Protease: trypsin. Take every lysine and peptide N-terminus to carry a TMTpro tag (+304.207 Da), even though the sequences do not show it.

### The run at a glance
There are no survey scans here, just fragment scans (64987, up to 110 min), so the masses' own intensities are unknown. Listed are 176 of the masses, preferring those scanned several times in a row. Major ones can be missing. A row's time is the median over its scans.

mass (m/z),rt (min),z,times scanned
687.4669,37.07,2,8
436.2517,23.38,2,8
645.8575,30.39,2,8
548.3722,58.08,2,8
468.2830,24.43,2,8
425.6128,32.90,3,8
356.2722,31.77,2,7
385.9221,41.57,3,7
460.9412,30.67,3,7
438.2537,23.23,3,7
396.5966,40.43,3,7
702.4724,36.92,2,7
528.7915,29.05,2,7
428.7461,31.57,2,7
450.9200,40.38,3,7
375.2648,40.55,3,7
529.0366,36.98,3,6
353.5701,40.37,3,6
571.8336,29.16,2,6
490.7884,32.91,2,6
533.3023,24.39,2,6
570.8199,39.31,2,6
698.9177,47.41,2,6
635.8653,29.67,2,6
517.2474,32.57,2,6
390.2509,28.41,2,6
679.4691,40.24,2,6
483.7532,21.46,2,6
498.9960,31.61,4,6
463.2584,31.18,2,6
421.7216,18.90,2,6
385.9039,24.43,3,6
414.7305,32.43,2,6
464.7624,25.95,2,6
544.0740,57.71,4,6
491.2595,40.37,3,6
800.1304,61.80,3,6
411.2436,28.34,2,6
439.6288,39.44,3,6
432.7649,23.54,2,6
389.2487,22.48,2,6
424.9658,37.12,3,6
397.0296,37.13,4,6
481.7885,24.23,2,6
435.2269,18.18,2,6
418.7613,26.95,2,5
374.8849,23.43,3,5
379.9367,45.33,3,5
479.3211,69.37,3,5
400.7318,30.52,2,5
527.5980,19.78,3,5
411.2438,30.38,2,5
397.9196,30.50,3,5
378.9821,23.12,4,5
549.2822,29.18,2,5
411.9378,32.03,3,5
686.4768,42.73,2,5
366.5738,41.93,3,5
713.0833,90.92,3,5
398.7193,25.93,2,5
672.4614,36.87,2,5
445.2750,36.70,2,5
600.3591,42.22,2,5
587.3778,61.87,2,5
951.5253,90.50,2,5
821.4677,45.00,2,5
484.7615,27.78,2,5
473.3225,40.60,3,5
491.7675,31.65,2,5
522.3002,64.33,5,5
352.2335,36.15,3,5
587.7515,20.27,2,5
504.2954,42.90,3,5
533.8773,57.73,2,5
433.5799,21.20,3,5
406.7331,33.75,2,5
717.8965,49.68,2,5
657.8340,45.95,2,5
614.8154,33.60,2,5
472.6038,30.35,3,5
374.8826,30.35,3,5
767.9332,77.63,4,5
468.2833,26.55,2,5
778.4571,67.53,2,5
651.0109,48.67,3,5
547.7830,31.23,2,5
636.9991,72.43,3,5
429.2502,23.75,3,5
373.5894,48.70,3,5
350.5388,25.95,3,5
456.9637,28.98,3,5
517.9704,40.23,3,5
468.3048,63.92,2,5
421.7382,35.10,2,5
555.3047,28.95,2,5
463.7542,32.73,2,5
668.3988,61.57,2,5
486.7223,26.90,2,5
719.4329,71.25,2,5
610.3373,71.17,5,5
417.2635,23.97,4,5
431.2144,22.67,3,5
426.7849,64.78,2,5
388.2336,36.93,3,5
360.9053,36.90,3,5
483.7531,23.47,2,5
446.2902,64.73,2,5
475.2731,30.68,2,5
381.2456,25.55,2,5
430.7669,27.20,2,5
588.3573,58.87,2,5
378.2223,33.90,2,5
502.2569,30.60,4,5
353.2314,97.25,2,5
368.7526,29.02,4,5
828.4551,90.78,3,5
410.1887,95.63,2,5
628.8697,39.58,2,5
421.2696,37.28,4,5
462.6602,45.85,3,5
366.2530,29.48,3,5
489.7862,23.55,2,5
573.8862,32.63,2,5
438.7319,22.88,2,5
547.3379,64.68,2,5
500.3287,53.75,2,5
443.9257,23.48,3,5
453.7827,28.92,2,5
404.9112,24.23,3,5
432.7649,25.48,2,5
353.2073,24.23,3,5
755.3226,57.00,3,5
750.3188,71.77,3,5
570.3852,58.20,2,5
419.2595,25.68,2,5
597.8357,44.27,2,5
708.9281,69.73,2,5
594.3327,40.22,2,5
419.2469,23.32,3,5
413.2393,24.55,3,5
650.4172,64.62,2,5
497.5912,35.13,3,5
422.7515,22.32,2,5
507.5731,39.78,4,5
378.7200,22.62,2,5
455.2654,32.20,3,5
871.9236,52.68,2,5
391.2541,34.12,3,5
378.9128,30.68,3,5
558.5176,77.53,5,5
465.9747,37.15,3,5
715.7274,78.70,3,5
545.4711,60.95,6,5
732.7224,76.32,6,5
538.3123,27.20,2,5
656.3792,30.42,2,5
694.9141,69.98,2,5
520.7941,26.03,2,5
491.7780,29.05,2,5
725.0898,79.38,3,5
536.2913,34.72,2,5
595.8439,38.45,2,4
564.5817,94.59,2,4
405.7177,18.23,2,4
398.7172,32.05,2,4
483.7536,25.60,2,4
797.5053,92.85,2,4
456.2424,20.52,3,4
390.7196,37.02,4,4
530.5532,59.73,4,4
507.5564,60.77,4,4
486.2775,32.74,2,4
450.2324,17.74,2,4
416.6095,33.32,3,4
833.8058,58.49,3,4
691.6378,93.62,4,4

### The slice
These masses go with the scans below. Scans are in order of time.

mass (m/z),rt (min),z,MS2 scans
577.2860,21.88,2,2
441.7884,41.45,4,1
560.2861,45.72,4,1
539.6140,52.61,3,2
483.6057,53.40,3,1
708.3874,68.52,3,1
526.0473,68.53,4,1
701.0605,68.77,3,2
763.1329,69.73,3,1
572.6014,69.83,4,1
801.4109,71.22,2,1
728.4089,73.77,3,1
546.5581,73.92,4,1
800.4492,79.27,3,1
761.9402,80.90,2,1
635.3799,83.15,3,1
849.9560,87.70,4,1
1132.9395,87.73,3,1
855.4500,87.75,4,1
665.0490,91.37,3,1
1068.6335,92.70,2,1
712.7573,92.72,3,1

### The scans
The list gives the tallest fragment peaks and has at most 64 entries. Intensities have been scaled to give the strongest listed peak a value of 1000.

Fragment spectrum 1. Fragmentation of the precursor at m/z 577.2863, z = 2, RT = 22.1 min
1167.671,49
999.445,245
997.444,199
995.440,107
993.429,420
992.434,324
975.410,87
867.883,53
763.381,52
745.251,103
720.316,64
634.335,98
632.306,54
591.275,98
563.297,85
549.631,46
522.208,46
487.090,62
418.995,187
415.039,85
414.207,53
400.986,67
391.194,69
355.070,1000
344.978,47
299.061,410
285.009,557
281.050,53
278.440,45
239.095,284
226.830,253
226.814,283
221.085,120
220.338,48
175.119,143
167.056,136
Fragment assignments:
175.119 → y1 +R
391.194 → y3 +SE
591.275 → y5 +AE
720.316 → y6 +E
563.297 → b2 +EE
634.335 → b3 +A
763.381 → b4 +E
Assignment: EEAESER [high]

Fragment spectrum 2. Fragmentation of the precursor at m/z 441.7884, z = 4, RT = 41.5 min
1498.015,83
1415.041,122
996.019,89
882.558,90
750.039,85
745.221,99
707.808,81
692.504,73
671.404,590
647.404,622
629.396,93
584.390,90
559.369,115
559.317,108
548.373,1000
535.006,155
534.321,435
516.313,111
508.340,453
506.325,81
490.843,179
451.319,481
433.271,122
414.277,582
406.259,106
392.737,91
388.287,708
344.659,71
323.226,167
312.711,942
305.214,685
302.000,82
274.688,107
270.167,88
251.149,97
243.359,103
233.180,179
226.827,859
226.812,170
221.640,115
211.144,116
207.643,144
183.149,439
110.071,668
Fragment assignments:
451.319 → y1 +K
548.373 → y2 +P
274.688 → y2++
490.843 → y3++ +K
559.369 → y4++ +H
433.271 → b2 +GA
534.321 → b3 +T
647.404 → b4 +L
392.737 → b5++ +H
406.259 → b6+++ +K
516.313 → b3-H2O
629.396 → b4-H2O
506.325 → a3
110.071 → imm(H)
305.214 → whole tag
Assignment: GATLHKPK [very high]

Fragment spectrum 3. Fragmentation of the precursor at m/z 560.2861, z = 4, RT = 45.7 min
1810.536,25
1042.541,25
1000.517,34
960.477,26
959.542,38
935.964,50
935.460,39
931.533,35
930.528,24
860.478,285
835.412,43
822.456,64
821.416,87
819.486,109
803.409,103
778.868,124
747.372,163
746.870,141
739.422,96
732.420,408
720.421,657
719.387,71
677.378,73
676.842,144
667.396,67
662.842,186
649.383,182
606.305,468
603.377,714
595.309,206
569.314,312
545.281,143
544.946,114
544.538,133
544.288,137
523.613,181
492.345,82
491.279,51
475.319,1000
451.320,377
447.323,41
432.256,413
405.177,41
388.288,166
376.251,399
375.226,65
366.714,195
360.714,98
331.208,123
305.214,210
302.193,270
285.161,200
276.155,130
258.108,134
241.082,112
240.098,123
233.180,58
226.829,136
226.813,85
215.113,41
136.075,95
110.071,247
Fragment assignments:
331.208 → y3 +VGR
432.256 → y4 +T
569.314 → y5 +H
285.161 → y5++
739.422 → y7 +GL
544.946 → y14+++
491.279 → b2 +GE
606.305 → b3 +D
719.387 → b4 +L
595.309 → b8++
676.842 → b9++ +Y
778.868 → b11++ +M[Oxidation]G
835.412 → b12++ +L
215.113 → y2-NH3
276.155 → y5-H2O++
822.456 → y8-CH4SO
1042.541 → y10-CH4SO
544.288 → prec-CH4SO++++
110.071 → imm(H)
136.075 → imm(Y)
305.214 → whole tag
544.538 → prec-CH4SO++++ isotope
545.281 → y14+++ isotope
Assignment: GEDLREQGYM[Oxidation]GLHTVGR [very high]

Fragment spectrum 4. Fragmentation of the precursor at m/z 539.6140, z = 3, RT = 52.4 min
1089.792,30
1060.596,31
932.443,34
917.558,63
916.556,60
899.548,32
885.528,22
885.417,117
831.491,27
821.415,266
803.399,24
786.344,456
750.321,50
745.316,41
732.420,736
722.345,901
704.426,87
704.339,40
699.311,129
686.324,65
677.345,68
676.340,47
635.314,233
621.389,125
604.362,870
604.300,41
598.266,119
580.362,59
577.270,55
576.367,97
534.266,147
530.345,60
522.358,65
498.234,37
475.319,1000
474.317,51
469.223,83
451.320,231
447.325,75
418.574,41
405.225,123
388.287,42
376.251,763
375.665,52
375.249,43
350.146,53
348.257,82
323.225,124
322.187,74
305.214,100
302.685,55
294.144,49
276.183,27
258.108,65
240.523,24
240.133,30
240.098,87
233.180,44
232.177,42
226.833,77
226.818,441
Fragment assignments:
322.187 → y2 +FR
469.223 → y3 +M[Oxidation]
598.266 → y4 +E
699.311 → y5 +T
786.344 → y6 +S
885.417 → y7 +V
376.251 → b1 +A
475.319 → b2 +V
604.362 → b3 +E
732.420 → b4 +Q
831.491 → b5 +V
405.225 → y3-CH4SO
534.266 → y4-CH4SO
635.314 → y5-CH4SO
722.345 → y6-CH4SO
821.415 → y7-CH4SO
498.234 → y8-H2O++
348.257 → a1
447.325 → a2
576.367 → a3
704.426 → a4
240.098 → internal EQ-H2O
258.108 → internal EQ
305.214 → whole tag
Assignment: AVEQVSTEM[Oxidation]FR [very high]

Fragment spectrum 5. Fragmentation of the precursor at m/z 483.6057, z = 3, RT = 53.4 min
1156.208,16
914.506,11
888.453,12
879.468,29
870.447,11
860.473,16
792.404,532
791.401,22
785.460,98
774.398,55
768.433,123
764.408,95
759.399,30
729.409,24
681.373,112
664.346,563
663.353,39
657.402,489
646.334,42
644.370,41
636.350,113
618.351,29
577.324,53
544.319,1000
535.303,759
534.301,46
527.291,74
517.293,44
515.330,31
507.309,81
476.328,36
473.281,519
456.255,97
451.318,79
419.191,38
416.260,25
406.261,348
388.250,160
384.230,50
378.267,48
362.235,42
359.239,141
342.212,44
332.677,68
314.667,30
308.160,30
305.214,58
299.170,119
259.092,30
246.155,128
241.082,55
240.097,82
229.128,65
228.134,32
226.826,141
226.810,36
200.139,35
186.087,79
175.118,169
Fragment assignments:
175.118 → y1 +R
246.155 → y2 +A
359.239 → y3 +I
473.281 → y4 +N
544.319 → y5 +A
657.402 → y6 +L
785.460 → y7 +Q
914.506 → y8 +E
406.261 → b1 +T
535.303 → b2 +E
664.346 → b3 +E
792.404 → b4 +Q
229.128 → y2-NH3
342.212 → y3-NH3
456.255 → y4-NH3
527.291 → y5-NH3
768.433 → y7-NH3
517.293 → b2-H2O
646.334 → b3-H2O
774.398 → b4-H2O
888.453 → b5-NH3
378.267 → a1
507.309 → a2
636.350 → a3
764.408 → a4
186.087 → internal AN
200.139 → internal NI-CO
228.134 → internal NI
241.082 → internal EE-H2O
259.092 → internal EE
299.170 → internal LAN
305.214 → whole tag
Assignment: TEEQLANIAR [very high]

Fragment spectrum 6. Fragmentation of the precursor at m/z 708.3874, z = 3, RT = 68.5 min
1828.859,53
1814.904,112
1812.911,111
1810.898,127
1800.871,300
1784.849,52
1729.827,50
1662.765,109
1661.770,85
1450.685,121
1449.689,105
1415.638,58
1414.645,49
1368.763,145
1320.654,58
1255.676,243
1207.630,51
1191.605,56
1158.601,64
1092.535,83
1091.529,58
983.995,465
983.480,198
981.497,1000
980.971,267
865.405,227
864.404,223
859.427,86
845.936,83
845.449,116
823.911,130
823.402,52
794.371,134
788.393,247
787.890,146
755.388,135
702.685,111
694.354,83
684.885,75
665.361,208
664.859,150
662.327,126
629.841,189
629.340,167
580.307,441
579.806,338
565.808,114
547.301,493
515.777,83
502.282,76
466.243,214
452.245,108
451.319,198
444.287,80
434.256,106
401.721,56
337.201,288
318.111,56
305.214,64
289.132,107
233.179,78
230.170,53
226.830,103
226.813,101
Fragment assignments: no assignments
Assignment: not identified

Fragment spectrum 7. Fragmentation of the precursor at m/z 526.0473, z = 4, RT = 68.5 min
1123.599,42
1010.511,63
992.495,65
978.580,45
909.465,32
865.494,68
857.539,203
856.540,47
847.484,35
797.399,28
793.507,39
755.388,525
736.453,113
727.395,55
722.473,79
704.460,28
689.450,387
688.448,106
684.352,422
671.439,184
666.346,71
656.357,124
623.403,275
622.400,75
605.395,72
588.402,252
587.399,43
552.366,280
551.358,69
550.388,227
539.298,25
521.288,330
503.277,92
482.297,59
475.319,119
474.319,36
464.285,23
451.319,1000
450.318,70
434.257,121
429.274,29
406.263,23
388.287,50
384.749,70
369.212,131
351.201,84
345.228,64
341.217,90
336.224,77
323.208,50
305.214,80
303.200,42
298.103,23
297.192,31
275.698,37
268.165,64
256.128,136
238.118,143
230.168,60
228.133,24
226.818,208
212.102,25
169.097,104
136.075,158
Fragment assignments:
451.319 → y1 +K
550.388 → y2 +V
275.698 → y2++
736.453 → y4 +GE
865.494 → y5 +E
978.580 → y6 +I
434.257 → b1 +E
521.288 → b2 +S
684.352 → b3 +Y
755.388 → b4 +A
909.465 → b6 +PG
1010.511 → b7 +T
1123.599 → b8 +I
847.484 → y5-H2O
503.277 → b2-H2O
666.346 → b3-H2O
992.495 → b7-H2O
406.263 → a1
656.357 → a3
727.395 → a4
169.097 → internal AP
238.118 → internal PGT-H2O
256.128 → internal PGT
369.212 → internal PGTI
482.297 → internal PGTII
136.075 → imm(Y)
305.214 → whole tag
Assignment: ESYAPGTIIEGEVK [very high]
Probable second peptide in the scan: GLLTPAVATK, charge 3, m/z 527.01; its peaks: b2 475.319, y2 552.366, b3 588.402, y3 623.403, b4 689.450, y4 722.473, y5 793.507, b6 857.539

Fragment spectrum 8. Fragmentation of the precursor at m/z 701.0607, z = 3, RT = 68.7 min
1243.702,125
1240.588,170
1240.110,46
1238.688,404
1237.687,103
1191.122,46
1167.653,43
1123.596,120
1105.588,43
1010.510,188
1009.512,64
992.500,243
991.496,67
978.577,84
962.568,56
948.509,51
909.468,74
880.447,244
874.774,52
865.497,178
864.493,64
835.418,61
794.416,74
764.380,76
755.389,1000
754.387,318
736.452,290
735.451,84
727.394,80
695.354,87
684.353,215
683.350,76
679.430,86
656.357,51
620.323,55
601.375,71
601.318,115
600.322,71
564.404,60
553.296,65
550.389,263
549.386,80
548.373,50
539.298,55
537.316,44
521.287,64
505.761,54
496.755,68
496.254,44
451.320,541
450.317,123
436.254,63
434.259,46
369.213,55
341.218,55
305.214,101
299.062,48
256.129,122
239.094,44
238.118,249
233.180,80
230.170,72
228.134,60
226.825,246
Same neutral mass as scan 7, in a different charge state and at about the same time. Shared peaks include that scan's b6, b7, b8, y1, y2, y4, y5 and y6.
Fragment assignments:
451.320 → y1 +K
550.389 → y2 +V
679.430 → y3 +E
736.452 → y4 +G
865.497 → y5 +E
978.577 → y6 +I
434.259 → b1 +E
521.287 → b2 +S
684.353 → b3 +Y
755.389 → b4 +A
909.468 → b6 +PG
1010.510 → b7 +T
1123.596 → b8 +I
992.500 → b7-H2O
1105.588 → b8-H2O
656.357 → a3
727.394 → a4
238.118 → internal PGT-H2O
256.129 → internal PGT
369.213 → internal PGTI
305.214 → whole tag
Assignment: ESYAPGTIIEGEVK [very high]

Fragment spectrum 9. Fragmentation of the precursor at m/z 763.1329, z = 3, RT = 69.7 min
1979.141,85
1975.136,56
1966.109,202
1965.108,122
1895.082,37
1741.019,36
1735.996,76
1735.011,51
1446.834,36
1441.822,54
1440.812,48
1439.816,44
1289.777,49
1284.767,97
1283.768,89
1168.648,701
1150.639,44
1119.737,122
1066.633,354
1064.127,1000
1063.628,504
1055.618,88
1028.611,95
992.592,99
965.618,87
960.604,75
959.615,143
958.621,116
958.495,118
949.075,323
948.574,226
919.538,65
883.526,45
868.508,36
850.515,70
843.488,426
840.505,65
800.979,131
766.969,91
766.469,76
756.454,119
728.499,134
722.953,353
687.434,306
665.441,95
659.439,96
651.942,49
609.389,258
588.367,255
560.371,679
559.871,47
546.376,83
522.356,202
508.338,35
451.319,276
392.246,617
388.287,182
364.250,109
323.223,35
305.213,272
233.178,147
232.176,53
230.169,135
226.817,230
Fragment assignments:
451.319 → y1 +K
522.356 → y2 +A
609.389 → y3 +S
756.454 → y4 +F
843.488 → y5 +S
1168.648 → y8 +PLD
800.979 → y9++ +K
850.515 → y10++ +V
948.574 → y12++ +PV
392.246 → b1 +S
588.367 → b3 +PV
687.434 → b4 +V
1119.737 → b5 +K
560.371 → b5++
665.441 → b7++ +PL
722.953 → b8++ +D
766.469 → b9++ +S
883.526 → b11++ +FS
1150.639 → y8-H2O
364.250 → a1
659.439 → a4
728.499 → internal PVVK
305.213 → whole tag
766.969 → b9++ isotope
949.075 → y12++ isotope
Assignment: SPVVKPLDSFSAK [very high]

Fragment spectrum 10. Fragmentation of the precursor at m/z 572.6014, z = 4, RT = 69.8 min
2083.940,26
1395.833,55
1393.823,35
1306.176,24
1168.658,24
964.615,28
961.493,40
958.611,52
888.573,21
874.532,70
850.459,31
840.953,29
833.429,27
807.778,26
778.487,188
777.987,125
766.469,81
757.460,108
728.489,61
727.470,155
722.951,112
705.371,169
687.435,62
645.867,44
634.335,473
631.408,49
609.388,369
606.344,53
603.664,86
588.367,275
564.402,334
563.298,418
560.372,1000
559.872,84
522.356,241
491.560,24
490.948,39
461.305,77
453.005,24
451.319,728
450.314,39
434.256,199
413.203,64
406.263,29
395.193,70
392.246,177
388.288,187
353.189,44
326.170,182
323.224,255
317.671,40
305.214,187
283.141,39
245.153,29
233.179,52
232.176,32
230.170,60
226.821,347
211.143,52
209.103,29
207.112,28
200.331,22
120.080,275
Same neutral mass as scan 9, at another charge and at about the same time. The peaks in common include scan 9's b4, b5++, b8++, b9++, y1, y2, y3 and y8.
Fragment assignments:
451.319 → y1 +K
522.356 → y2 +A
609.388 → y3 +S
1168.658 → y8
392.246 → b1 +S
588.367 → b3 +PV
687.435 → b4 +V
560.372 → b5++ +K
722.951 → b8++ +PLD
766.469 → b9++ +S
757.460 → b9-H2O++
461.305 → a2
211.143 → internal PL
326.170 → internal PLD
413.203 → internal PLDS
120.080 → imm(F)
305.214 → whole tag
Assignment: SPVVKPLDSFSAK [very high]

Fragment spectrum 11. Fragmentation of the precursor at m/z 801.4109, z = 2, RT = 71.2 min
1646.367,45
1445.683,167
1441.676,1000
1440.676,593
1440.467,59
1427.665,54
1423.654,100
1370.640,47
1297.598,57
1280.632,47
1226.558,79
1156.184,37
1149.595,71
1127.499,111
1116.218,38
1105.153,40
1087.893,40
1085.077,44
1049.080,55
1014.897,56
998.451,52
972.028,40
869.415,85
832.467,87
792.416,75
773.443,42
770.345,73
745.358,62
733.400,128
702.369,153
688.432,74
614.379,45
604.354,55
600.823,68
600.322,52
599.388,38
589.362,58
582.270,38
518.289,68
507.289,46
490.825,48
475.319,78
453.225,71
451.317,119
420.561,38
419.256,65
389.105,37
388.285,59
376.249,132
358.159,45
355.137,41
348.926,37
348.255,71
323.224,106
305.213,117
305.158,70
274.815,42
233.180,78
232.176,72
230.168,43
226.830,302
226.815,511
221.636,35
Relative to scan 4, the neutral mass is about 15.01 Da lighter. The peaks in common include that scan's b1, b2 and b3.
Fragment assignments:
453.225 → y3 +MFR
582.270 → y4 +E
770.345 → y6 +ST
869.415 → y7 +V
998.451 → y8 +Q[Deamidated]
1127.499 → y9 +E
1226.558 → y10 +V
376.249 → b1 +A
475.319 → b2 +V
604.354 → b3 +E
733.400 → b4 +Q[Deamidated]
832.467 → b5 +V
1149.595 → b8 +STE
1280.632 → b9 +M
305.158 → y2-NH3
348.255 → a1
358.159 → internal VEQ[Deamidated]
305.213 → whole tag
Assignment: AVEQ[Deamidated]VSTEMFR [very high]

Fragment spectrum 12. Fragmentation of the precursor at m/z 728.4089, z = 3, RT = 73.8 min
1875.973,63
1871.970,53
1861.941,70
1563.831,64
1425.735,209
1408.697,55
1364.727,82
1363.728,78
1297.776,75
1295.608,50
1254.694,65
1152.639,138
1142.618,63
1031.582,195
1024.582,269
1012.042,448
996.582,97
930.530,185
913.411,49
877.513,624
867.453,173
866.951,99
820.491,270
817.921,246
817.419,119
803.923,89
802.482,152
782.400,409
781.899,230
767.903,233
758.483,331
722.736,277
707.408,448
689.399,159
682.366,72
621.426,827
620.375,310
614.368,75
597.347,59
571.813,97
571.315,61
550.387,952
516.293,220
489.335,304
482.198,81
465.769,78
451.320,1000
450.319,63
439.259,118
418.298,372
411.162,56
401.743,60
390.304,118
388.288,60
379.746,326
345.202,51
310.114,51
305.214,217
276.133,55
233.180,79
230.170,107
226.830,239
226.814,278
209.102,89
Fragment assignments:
451.320 → y1 +K
550.387 → y2 +V
621.426 → y3 +A
758.483 → y4 +H
379.746 → y4++
930.530 → y6 +GD
465.769 → y6++
1031.582 → y7 +T
516.293 → y7++
1363.728 → y10 +GFQ
682.366 → y10++
1563.831 → y12 +SL
418.298 → b1 +L
489.335 → b2 +A
620.375 → b3 +M
707.408 → b4 +S
820.491 → b5 +L
877.513 → b6 +G
1024.582 → b7 +F
1152.639 → b8 +Q
1425.735 → b11 +TGD
781.899 → b12++ +H
817.419 → b13++ +A
866.951 → b14++ +V
1142.618 → y8-NH3
571.315 → y8-H2O++
571.813 → y8-NH3++
689.399 → b4-H2O
802.482 → b5-H2O
1408.697 → b11-NH3
390.304 → a1
996.582 → a7
722.736 → prec-NH3+++
209.102 → internal HA
276.133 → internal FQ
310.114 → internal GDH
411.162 → internal TGDH
305.214 → whole tag
782.400 → b12++ isotope
867.453 → b14++ isotope
1364.727 → y10 isotope
Assignment: LAMSLGFQTGDHAVK [very high]

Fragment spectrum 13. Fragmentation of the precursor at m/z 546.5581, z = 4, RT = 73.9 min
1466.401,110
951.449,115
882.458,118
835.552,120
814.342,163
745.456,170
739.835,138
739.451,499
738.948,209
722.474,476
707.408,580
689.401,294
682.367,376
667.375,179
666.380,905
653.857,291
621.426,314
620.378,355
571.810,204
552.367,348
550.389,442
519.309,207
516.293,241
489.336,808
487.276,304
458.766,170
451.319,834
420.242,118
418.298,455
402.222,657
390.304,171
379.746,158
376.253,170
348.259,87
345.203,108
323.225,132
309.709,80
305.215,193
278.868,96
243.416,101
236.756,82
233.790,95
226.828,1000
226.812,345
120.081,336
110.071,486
Same neutral mass as scan 12, at another charge and at about the same time. Shared peaks include that scan's b3, b4, y1, y2, y3, y4++, y7++ and y10++.
Fragment assignments:
451.319 → y1 +K
550.389 → y2 +V
621.426 → y3 +A
379.746 → y4++ +H
516.293 → y7++ +TGD
653.857 → y9++ +FQ
682.367 → y10++ +G
418.298 → b1 +L
489.336 → b2 +A
620.378 → b3 +M
707.408 → b4 +S
571.810 → y8-NH3++
689.401 → b4-H2O
390.304 → a1
110.071 → imm(H)
120.081 → imm(F)
305.215 → whole tag
Assignment: LAMSLGFQTGDHAVK [very high]

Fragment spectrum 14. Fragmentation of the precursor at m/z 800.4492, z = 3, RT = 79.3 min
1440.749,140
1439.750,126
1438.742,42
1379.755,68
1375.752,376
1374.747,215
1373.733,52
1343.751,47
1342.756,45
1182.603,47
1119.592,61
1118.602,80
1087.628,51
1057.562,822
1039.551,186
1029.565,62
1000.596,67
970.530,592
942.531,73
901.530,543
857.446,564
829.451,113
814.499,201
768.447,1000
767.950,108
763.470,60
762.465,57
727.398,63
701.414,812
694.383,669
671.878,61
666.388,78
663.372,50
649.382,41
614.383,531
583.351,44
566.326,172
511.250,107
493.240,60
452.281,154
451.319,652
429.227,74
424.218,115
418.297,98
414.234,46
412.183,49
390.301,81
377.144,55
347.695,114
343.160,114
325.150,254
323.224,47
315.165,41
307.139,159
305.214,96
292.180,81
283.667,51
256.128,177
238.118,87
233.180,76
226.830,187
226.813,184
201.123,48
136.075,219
Fragment assignments:
451.319 → y1 +K
614.383 → y2 +Y
701.414 → y3 +S
814.499 → y4 +L
901.530 → y5 +S
1000.596 → y6 +V
1087.628 → y7 +S
1342.756 → y10 +PGT
671.878 → y10++
452.281 → b1 +F
566.326 → b2 +N
694.383 → b3 +Q
857.446 → b4 +Y
970.530 → b5 +L
1057.562 → b6 +S
663.372 → y10-NH3++
1039.551 → b6-H2O
666.388 → a3
829.451 → a4
942.531 → a5
1029.565 → a6
201.123 → internal LS
238.118 → internal PGT-H2O
256.128 → internal PGT
343.160 → internal SPGT
136.075 → imm(Y)
305.214 → whole tag
1343.751 → y10 isotope
Assignment: FNQYLSPGTSVSLSYK [high]

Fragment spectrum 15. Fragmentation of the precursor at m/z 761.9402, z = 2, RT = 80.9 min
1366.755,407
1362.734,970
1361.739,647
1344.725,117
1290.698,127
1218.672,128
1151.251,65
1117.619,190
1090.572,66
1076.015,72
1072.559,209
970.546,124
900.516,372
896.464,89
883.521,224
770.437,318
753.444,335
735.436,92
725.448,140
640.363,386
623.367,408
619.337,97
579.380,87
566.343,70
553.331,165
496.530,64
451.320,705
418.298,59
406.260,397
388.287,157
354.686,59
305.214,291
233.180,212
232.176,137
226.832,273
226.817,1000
Fragment assignments:
451.320 → y1 +K
566.343 → y2 +D
623.367 → y3 +G
770.437 → y4 +F
883.521 → y5 +L
970.546 → y6 +S
1117.619 → y7 +F
406.260 → b1 +T
553.331 → b2 +F
640.363 → b3 +S
753.444 → b4 +L
900.516 → b5 +F
1072.559 → b7 +GD
735.436 → b4-H2O
725.448 → a4
305.214 → whole tag
Assignment: TFSLFGDK [very high]

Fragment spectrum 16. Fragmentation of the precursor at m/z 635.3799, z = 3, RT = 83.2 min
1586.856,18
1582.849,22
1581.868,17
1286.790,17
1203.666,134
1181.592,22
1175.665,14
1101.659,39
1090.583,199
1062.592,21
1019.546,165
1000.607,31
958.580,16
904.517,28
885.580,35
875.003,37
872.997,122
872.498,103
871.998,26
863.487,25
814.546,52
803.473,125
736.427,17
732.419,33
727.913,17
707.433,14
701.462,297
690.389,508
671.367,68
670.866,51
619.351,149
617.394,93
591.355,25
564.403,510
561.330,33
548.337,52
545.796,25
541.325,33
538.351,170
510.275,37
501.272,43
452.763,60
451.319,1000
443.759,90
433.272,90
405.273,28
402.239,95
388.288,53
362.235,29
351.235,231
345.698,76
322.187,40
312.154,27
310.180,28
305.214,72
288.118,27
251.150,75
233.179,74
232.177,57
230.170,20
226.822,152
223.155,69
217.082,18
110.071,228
Fragment assignments:
451.319 → y1 +K
564.403 → y2 +I
701.462 → y3 +H
351.235 → y3++
814.546 → y4 +L
885.580 → y5 +A
1000.607 → y6 +D
1101.659 → y7 +T
736.427 → y10++ +WAL
362.235 → b1 +G
433.272 → b2 +A
619.351 → b3 +W
690.389 → b4 +A
803.473 → b5 +L
904.517 → b6 +T
1019.546 → b7 +D
1090.583 → b8 +A
1203.666 → b9 +L
670.866 → b10++ +H
727.913 → y10-NH3++
405.273 → a2
591.355 → a3
1062.592 → a8
1175.665 → a9
217.082 → internal TD
223.155 → internal LH-CO
251.150 → internal LH
288.118 → internal TDA
322.187 → internal ALH
110.071 → imm(H)
305.214 → whole tag
671.367 → b10++ isotope
Assignment: GAWALTDALHIK [very high]

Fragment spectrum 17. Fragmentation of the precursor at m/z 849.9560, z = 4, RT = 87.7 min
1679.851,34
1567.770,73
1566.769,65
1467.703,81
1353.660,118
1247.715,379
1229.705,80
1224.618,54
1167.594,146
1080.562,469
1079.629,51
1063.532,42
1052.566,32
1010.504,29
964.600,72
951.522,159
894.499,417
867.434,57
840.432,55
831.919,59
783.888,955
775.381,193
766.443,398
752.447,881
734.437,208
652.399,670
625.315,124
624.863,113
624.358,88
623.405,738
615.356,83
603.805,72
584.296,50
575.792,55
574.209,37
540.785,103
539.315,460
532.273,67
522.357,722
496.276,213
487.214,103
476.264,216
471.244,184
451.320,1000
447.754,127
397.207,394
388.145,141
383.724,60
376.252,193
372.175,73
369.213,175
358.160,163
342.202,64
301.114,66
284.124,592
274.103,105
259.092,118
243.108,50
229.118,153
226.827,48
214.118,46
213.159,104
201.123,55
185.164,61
Fragment assignments:
451.320 → y1 +K
522.357 → y2 +A
623.405 → y3 +T
752.447 → y4 +E
964.600 → y6 +LV
1079.629 → y7 +D
1247.715 → y9 +PA
624.358 → y9++
376.252 → b1 +A
539.315 → b2 +Y
652.399 → b3 +I
766.443 → b4 +N
894.499 → b5 +Q
951.522 → b6 +G
1080.562 → b7 +E
1167.594 → b8 +S
1224.618 → b9 +G
1353.660 → b10 +E
1467.703 → b11 +N
1566.769 → b12 +V
1679.851 → b13 +L
734.437 → y4-H2O
1229.705 → y9-H2O
615.356 → y9-H2O++
1063.532 → b7-NH3
1052.566 → a7
185.164 → internal VL-CO
201.123 → internal VE-CO
213.159 → internal VL
214.118 → internal NV
229.118 → internal VE
243.108 → internal NQ
259.092 → internal EE
274.103 → internal GES
284.124 → internal PAD
301.114 → internal GEN
342.202 → internal LVE
358.160 → internal VEE
372.175 → internal EEI
388.145 → internal SGEN
397.207 → internal IPAD
471.244 → internal LVEE
496.276 → internal PADLV
625.315 → internal PADLVE
624.863 → y9++ isotope
1567.770 → b12 isotope
Assignment: AYINQGESGENVLVEEIPADLVETAK [very high]

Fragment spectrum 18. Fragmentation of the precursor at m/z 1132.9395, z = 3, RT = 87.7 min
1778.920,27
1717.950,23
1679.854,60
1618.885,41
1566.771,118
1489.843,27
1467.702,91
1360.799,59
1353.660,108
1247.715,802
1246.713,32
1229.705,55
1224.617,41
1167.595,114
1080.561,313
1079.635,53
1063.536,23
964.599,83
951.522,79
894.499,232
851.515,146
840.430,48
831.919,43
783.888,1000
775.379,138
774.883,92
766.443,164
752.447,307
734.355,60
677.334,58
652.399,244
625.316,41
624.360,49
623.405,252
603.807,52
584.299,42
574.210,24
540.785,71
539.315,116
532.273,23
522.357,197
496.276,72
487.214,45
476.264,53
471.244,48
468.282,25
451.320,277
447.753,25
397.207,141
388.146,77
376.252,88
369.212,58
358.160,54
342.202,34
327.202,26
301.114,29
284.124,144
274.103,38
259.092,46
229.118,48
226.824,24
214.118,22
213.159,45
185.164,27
Same neutral mass as scan 17, at another charge and at about the same time. Shared peaks include scan 17's y1, y2, y3, y4, y6, y7, y9 and y9++.
Fragment assignments:
451.320 → y1 +K
522.357 → y2 +A
623.405 → y3 +T
752.447 → y4 +E
851.515 → y5 +V
964.599 → y6 +L
1079.635 → y7 +D
1247.715 → y9 +PA
624.360 → y9++
1360.799 → y10 +I
1489.843 → y11 +E
1618.885 → y12 +E
1717.950 → y13 +V
376.252 → b1 +A
539.315 → b2 +Y
652.399 → b3 +I
766.443 → b4 +N
894.499 → b5 +Q
951.522 → b6 +G
1080.561 → b7 +E
1167.595 → b8 +S
1224.617 → b9 +G
1353.660 → b10 +E
1467.702 → b11 +N
1566.771 → b12 +V
1679.854 → b13 +L
1778.920 → b14 +V
1229.705 → y9-H2O
1063.536 → b7-NH3
185.164 → internal VL-CO
213.159 → internal VL
214.118 → internal NV
229.118 → internal VE
259.092 → internal EE
274.103 → internal GES
284.124 → internal PAD
301.114 → internal GEN
327.202 → internal NVL
342.202 → internal LVE
358.160 → internal VEE
388.146 → internal SGEN
397.207 → internal IPAD
471.244 → internal LVEE
496.276 → internal PADLV
625.316 → internal PADLVE
Assignment: AYINQGESGENVLVEEIPADLVETAK [very high]

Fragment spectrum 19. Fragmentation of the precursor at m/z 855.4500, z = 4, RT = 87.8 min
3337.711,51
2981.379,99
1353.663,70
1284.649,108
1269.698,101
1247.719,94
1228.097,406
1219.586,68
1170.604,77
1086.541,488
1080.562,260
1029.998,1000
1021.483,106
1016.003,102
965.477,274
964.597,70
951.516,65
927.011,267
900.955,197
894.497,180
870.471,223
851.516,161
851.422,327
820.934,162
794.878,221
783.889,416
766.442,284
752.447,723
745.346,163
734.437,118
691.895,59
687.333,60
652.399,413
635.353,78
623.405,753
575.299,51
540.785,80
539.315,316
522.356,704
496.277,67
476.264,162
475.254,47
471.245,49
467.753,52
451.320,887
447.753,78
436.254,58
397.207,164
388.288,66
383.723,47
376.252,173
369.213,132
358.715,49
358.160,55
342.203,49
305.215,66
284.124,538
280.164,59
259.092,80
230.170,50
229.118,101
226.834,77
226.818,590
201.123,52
Fragment assignments: no assignments
Assignment: none found

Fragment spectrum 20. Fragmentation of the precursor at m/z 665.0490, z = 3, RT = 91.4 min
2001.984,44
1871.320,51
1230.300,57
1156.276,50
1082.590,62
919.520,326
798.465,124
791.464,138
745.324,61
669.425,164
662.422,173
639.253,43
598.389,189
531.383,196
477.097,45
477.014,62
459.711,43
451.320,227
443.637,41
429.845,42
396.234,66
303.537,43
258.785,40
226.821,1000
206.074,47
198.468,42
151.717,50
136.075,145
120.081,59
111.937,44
Fragment assignments:
451.320 → y1 +K
598.389 → y2 +F
669.425 → y3 +A
798.465 → y4 +E
531.383 → b2 +LI
662.422 → b3 +M
791.464 → b4 +E
919.520 → b5 +Q
1082.590 → b6 +Y
120.081 → imm(F)
136.075 → imm(Y)
Assignment: LIMEQYLEAFK [very high]

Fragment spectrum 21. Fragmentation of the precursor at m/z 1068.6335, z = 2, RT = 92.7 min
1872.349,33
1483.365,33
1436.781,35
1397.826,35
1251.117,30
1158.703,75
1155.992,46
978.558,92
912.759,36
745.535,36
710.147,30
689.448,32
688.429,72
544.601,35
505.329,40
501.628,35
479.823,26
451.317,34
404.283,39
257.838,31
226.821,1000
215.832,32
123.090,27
Fragment assignments:
451.317 → y1 +K
978.558 → y6
404.283 → b1 +V
505.329 → b2 +T
689.448 → b4 +LA
1158.703 → b8
Assignment: VTLAQLLDPMVEAK [high]

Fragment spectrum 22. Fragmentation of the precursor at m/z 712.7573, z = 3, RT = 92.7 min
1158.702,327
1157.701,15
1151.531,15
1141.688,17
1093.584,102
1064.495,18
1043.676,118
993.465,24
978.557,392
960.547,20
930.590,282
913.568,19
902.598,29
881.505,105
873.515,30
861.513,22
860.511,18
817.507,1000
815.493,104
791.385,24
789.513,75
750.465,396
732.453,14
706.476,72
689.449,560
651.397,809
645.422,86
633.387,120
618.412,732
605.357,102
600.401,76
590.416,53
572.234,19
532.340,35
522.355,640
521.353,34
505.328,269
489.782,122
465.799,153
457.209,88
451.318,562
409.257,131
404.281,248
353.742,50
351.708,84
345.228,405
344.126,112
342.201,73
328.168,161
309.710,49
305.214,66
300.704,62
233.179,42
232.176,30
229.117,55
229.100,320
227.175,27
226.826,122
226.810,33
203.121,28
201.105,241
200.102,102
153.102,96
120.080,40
Same neutral mass as scan 21, in a different charge state and at about the same time. The peaks in common include scan 21's b1, b2, b4, b8, y1 and y6.
Fragment assignments:
451.318 → y1 +K
522.355 → y2 +A
651.397 → y3 +E
750.465 → y4 +V
881.505 → y5 +M
978.557 → y6 +P
489.782 → y6++
1093.584 → y7 +D
404.281 → b1 +V
505.328 → b2 +T
618.412 → b3 +L
689.449 → b4 +A
817.507 → b5 +Q
930.590 → b6 +L
1043.676 → b7 +L
1158.702 → b8 +D
633.387 → y3-H2O
732.453 → y4-H2O
960.547 → y6-H2O
600.401 → b3-H2O
913.568 → b6-NH3
590.416 → a3
789.513 → a5
902.598 → a6
200.102 → internal AQ
201.105 → internal PM-CO
227.175 → internal LL
229.100 → internal PM
229.117 → internal LD
328.168 → internal PMV
342.201 → internal LLD
344.126 → internal DPM
457.209 → internal LDPM
305.214 → whole tag
Assignment: VTLAQLLDPMVEAK [very high]
Probable second peptide in the scan: LNIPMLSAAMDTVTEAR, charge 3, m/z 713.05; its peaks: b2 532.340, b3 645.422, y7 791.385, b5 873.515, y9 993.465, y10 1064.495, y11 1151.531

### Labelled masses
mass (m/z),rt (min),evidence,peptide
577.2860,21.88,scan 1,EEAESER
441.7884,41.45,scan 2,GATLHKPK
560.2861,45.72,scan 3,GEDLREQGYM[Oxidation]GLHTVGR
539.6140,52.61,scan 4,AVEQVSTEM[Oxidation]FR
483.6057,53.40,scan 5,TEEQLANIAR
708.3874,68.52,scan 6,no label
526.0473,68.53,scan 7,ESYAPGTIIEGEVK
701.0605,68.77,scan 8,ESYAPGTIIEGEVK
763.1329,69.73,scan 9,SPVVKPLDSFSAK
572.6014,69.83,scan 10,SPVVKPLDSFSAK
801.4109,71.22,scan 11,AVEQ[Deamidated]VSTEMFR
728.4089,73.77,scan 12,LAMSLGFQTGDHAVK
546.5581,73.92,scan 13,LAMSLGFQTGDHAVK
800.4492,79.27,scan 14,FNQYLSPGTSVSLSYK
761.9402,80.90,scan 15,TFSLFGDK
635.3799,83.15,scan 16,GAWALTDALHIK
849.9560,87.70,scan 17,AYINQGESGENVLVEEIPADLVETAK
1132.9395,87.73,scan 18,AYINQGESGENVLVEEIPADLVETAK
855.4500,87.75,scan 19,no label
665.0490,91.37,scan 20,LIMEQYLEAFK
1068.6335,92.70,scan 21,VTLAQLLDPMVEAK
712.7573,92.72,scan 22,VTLAQLLDPMVEAK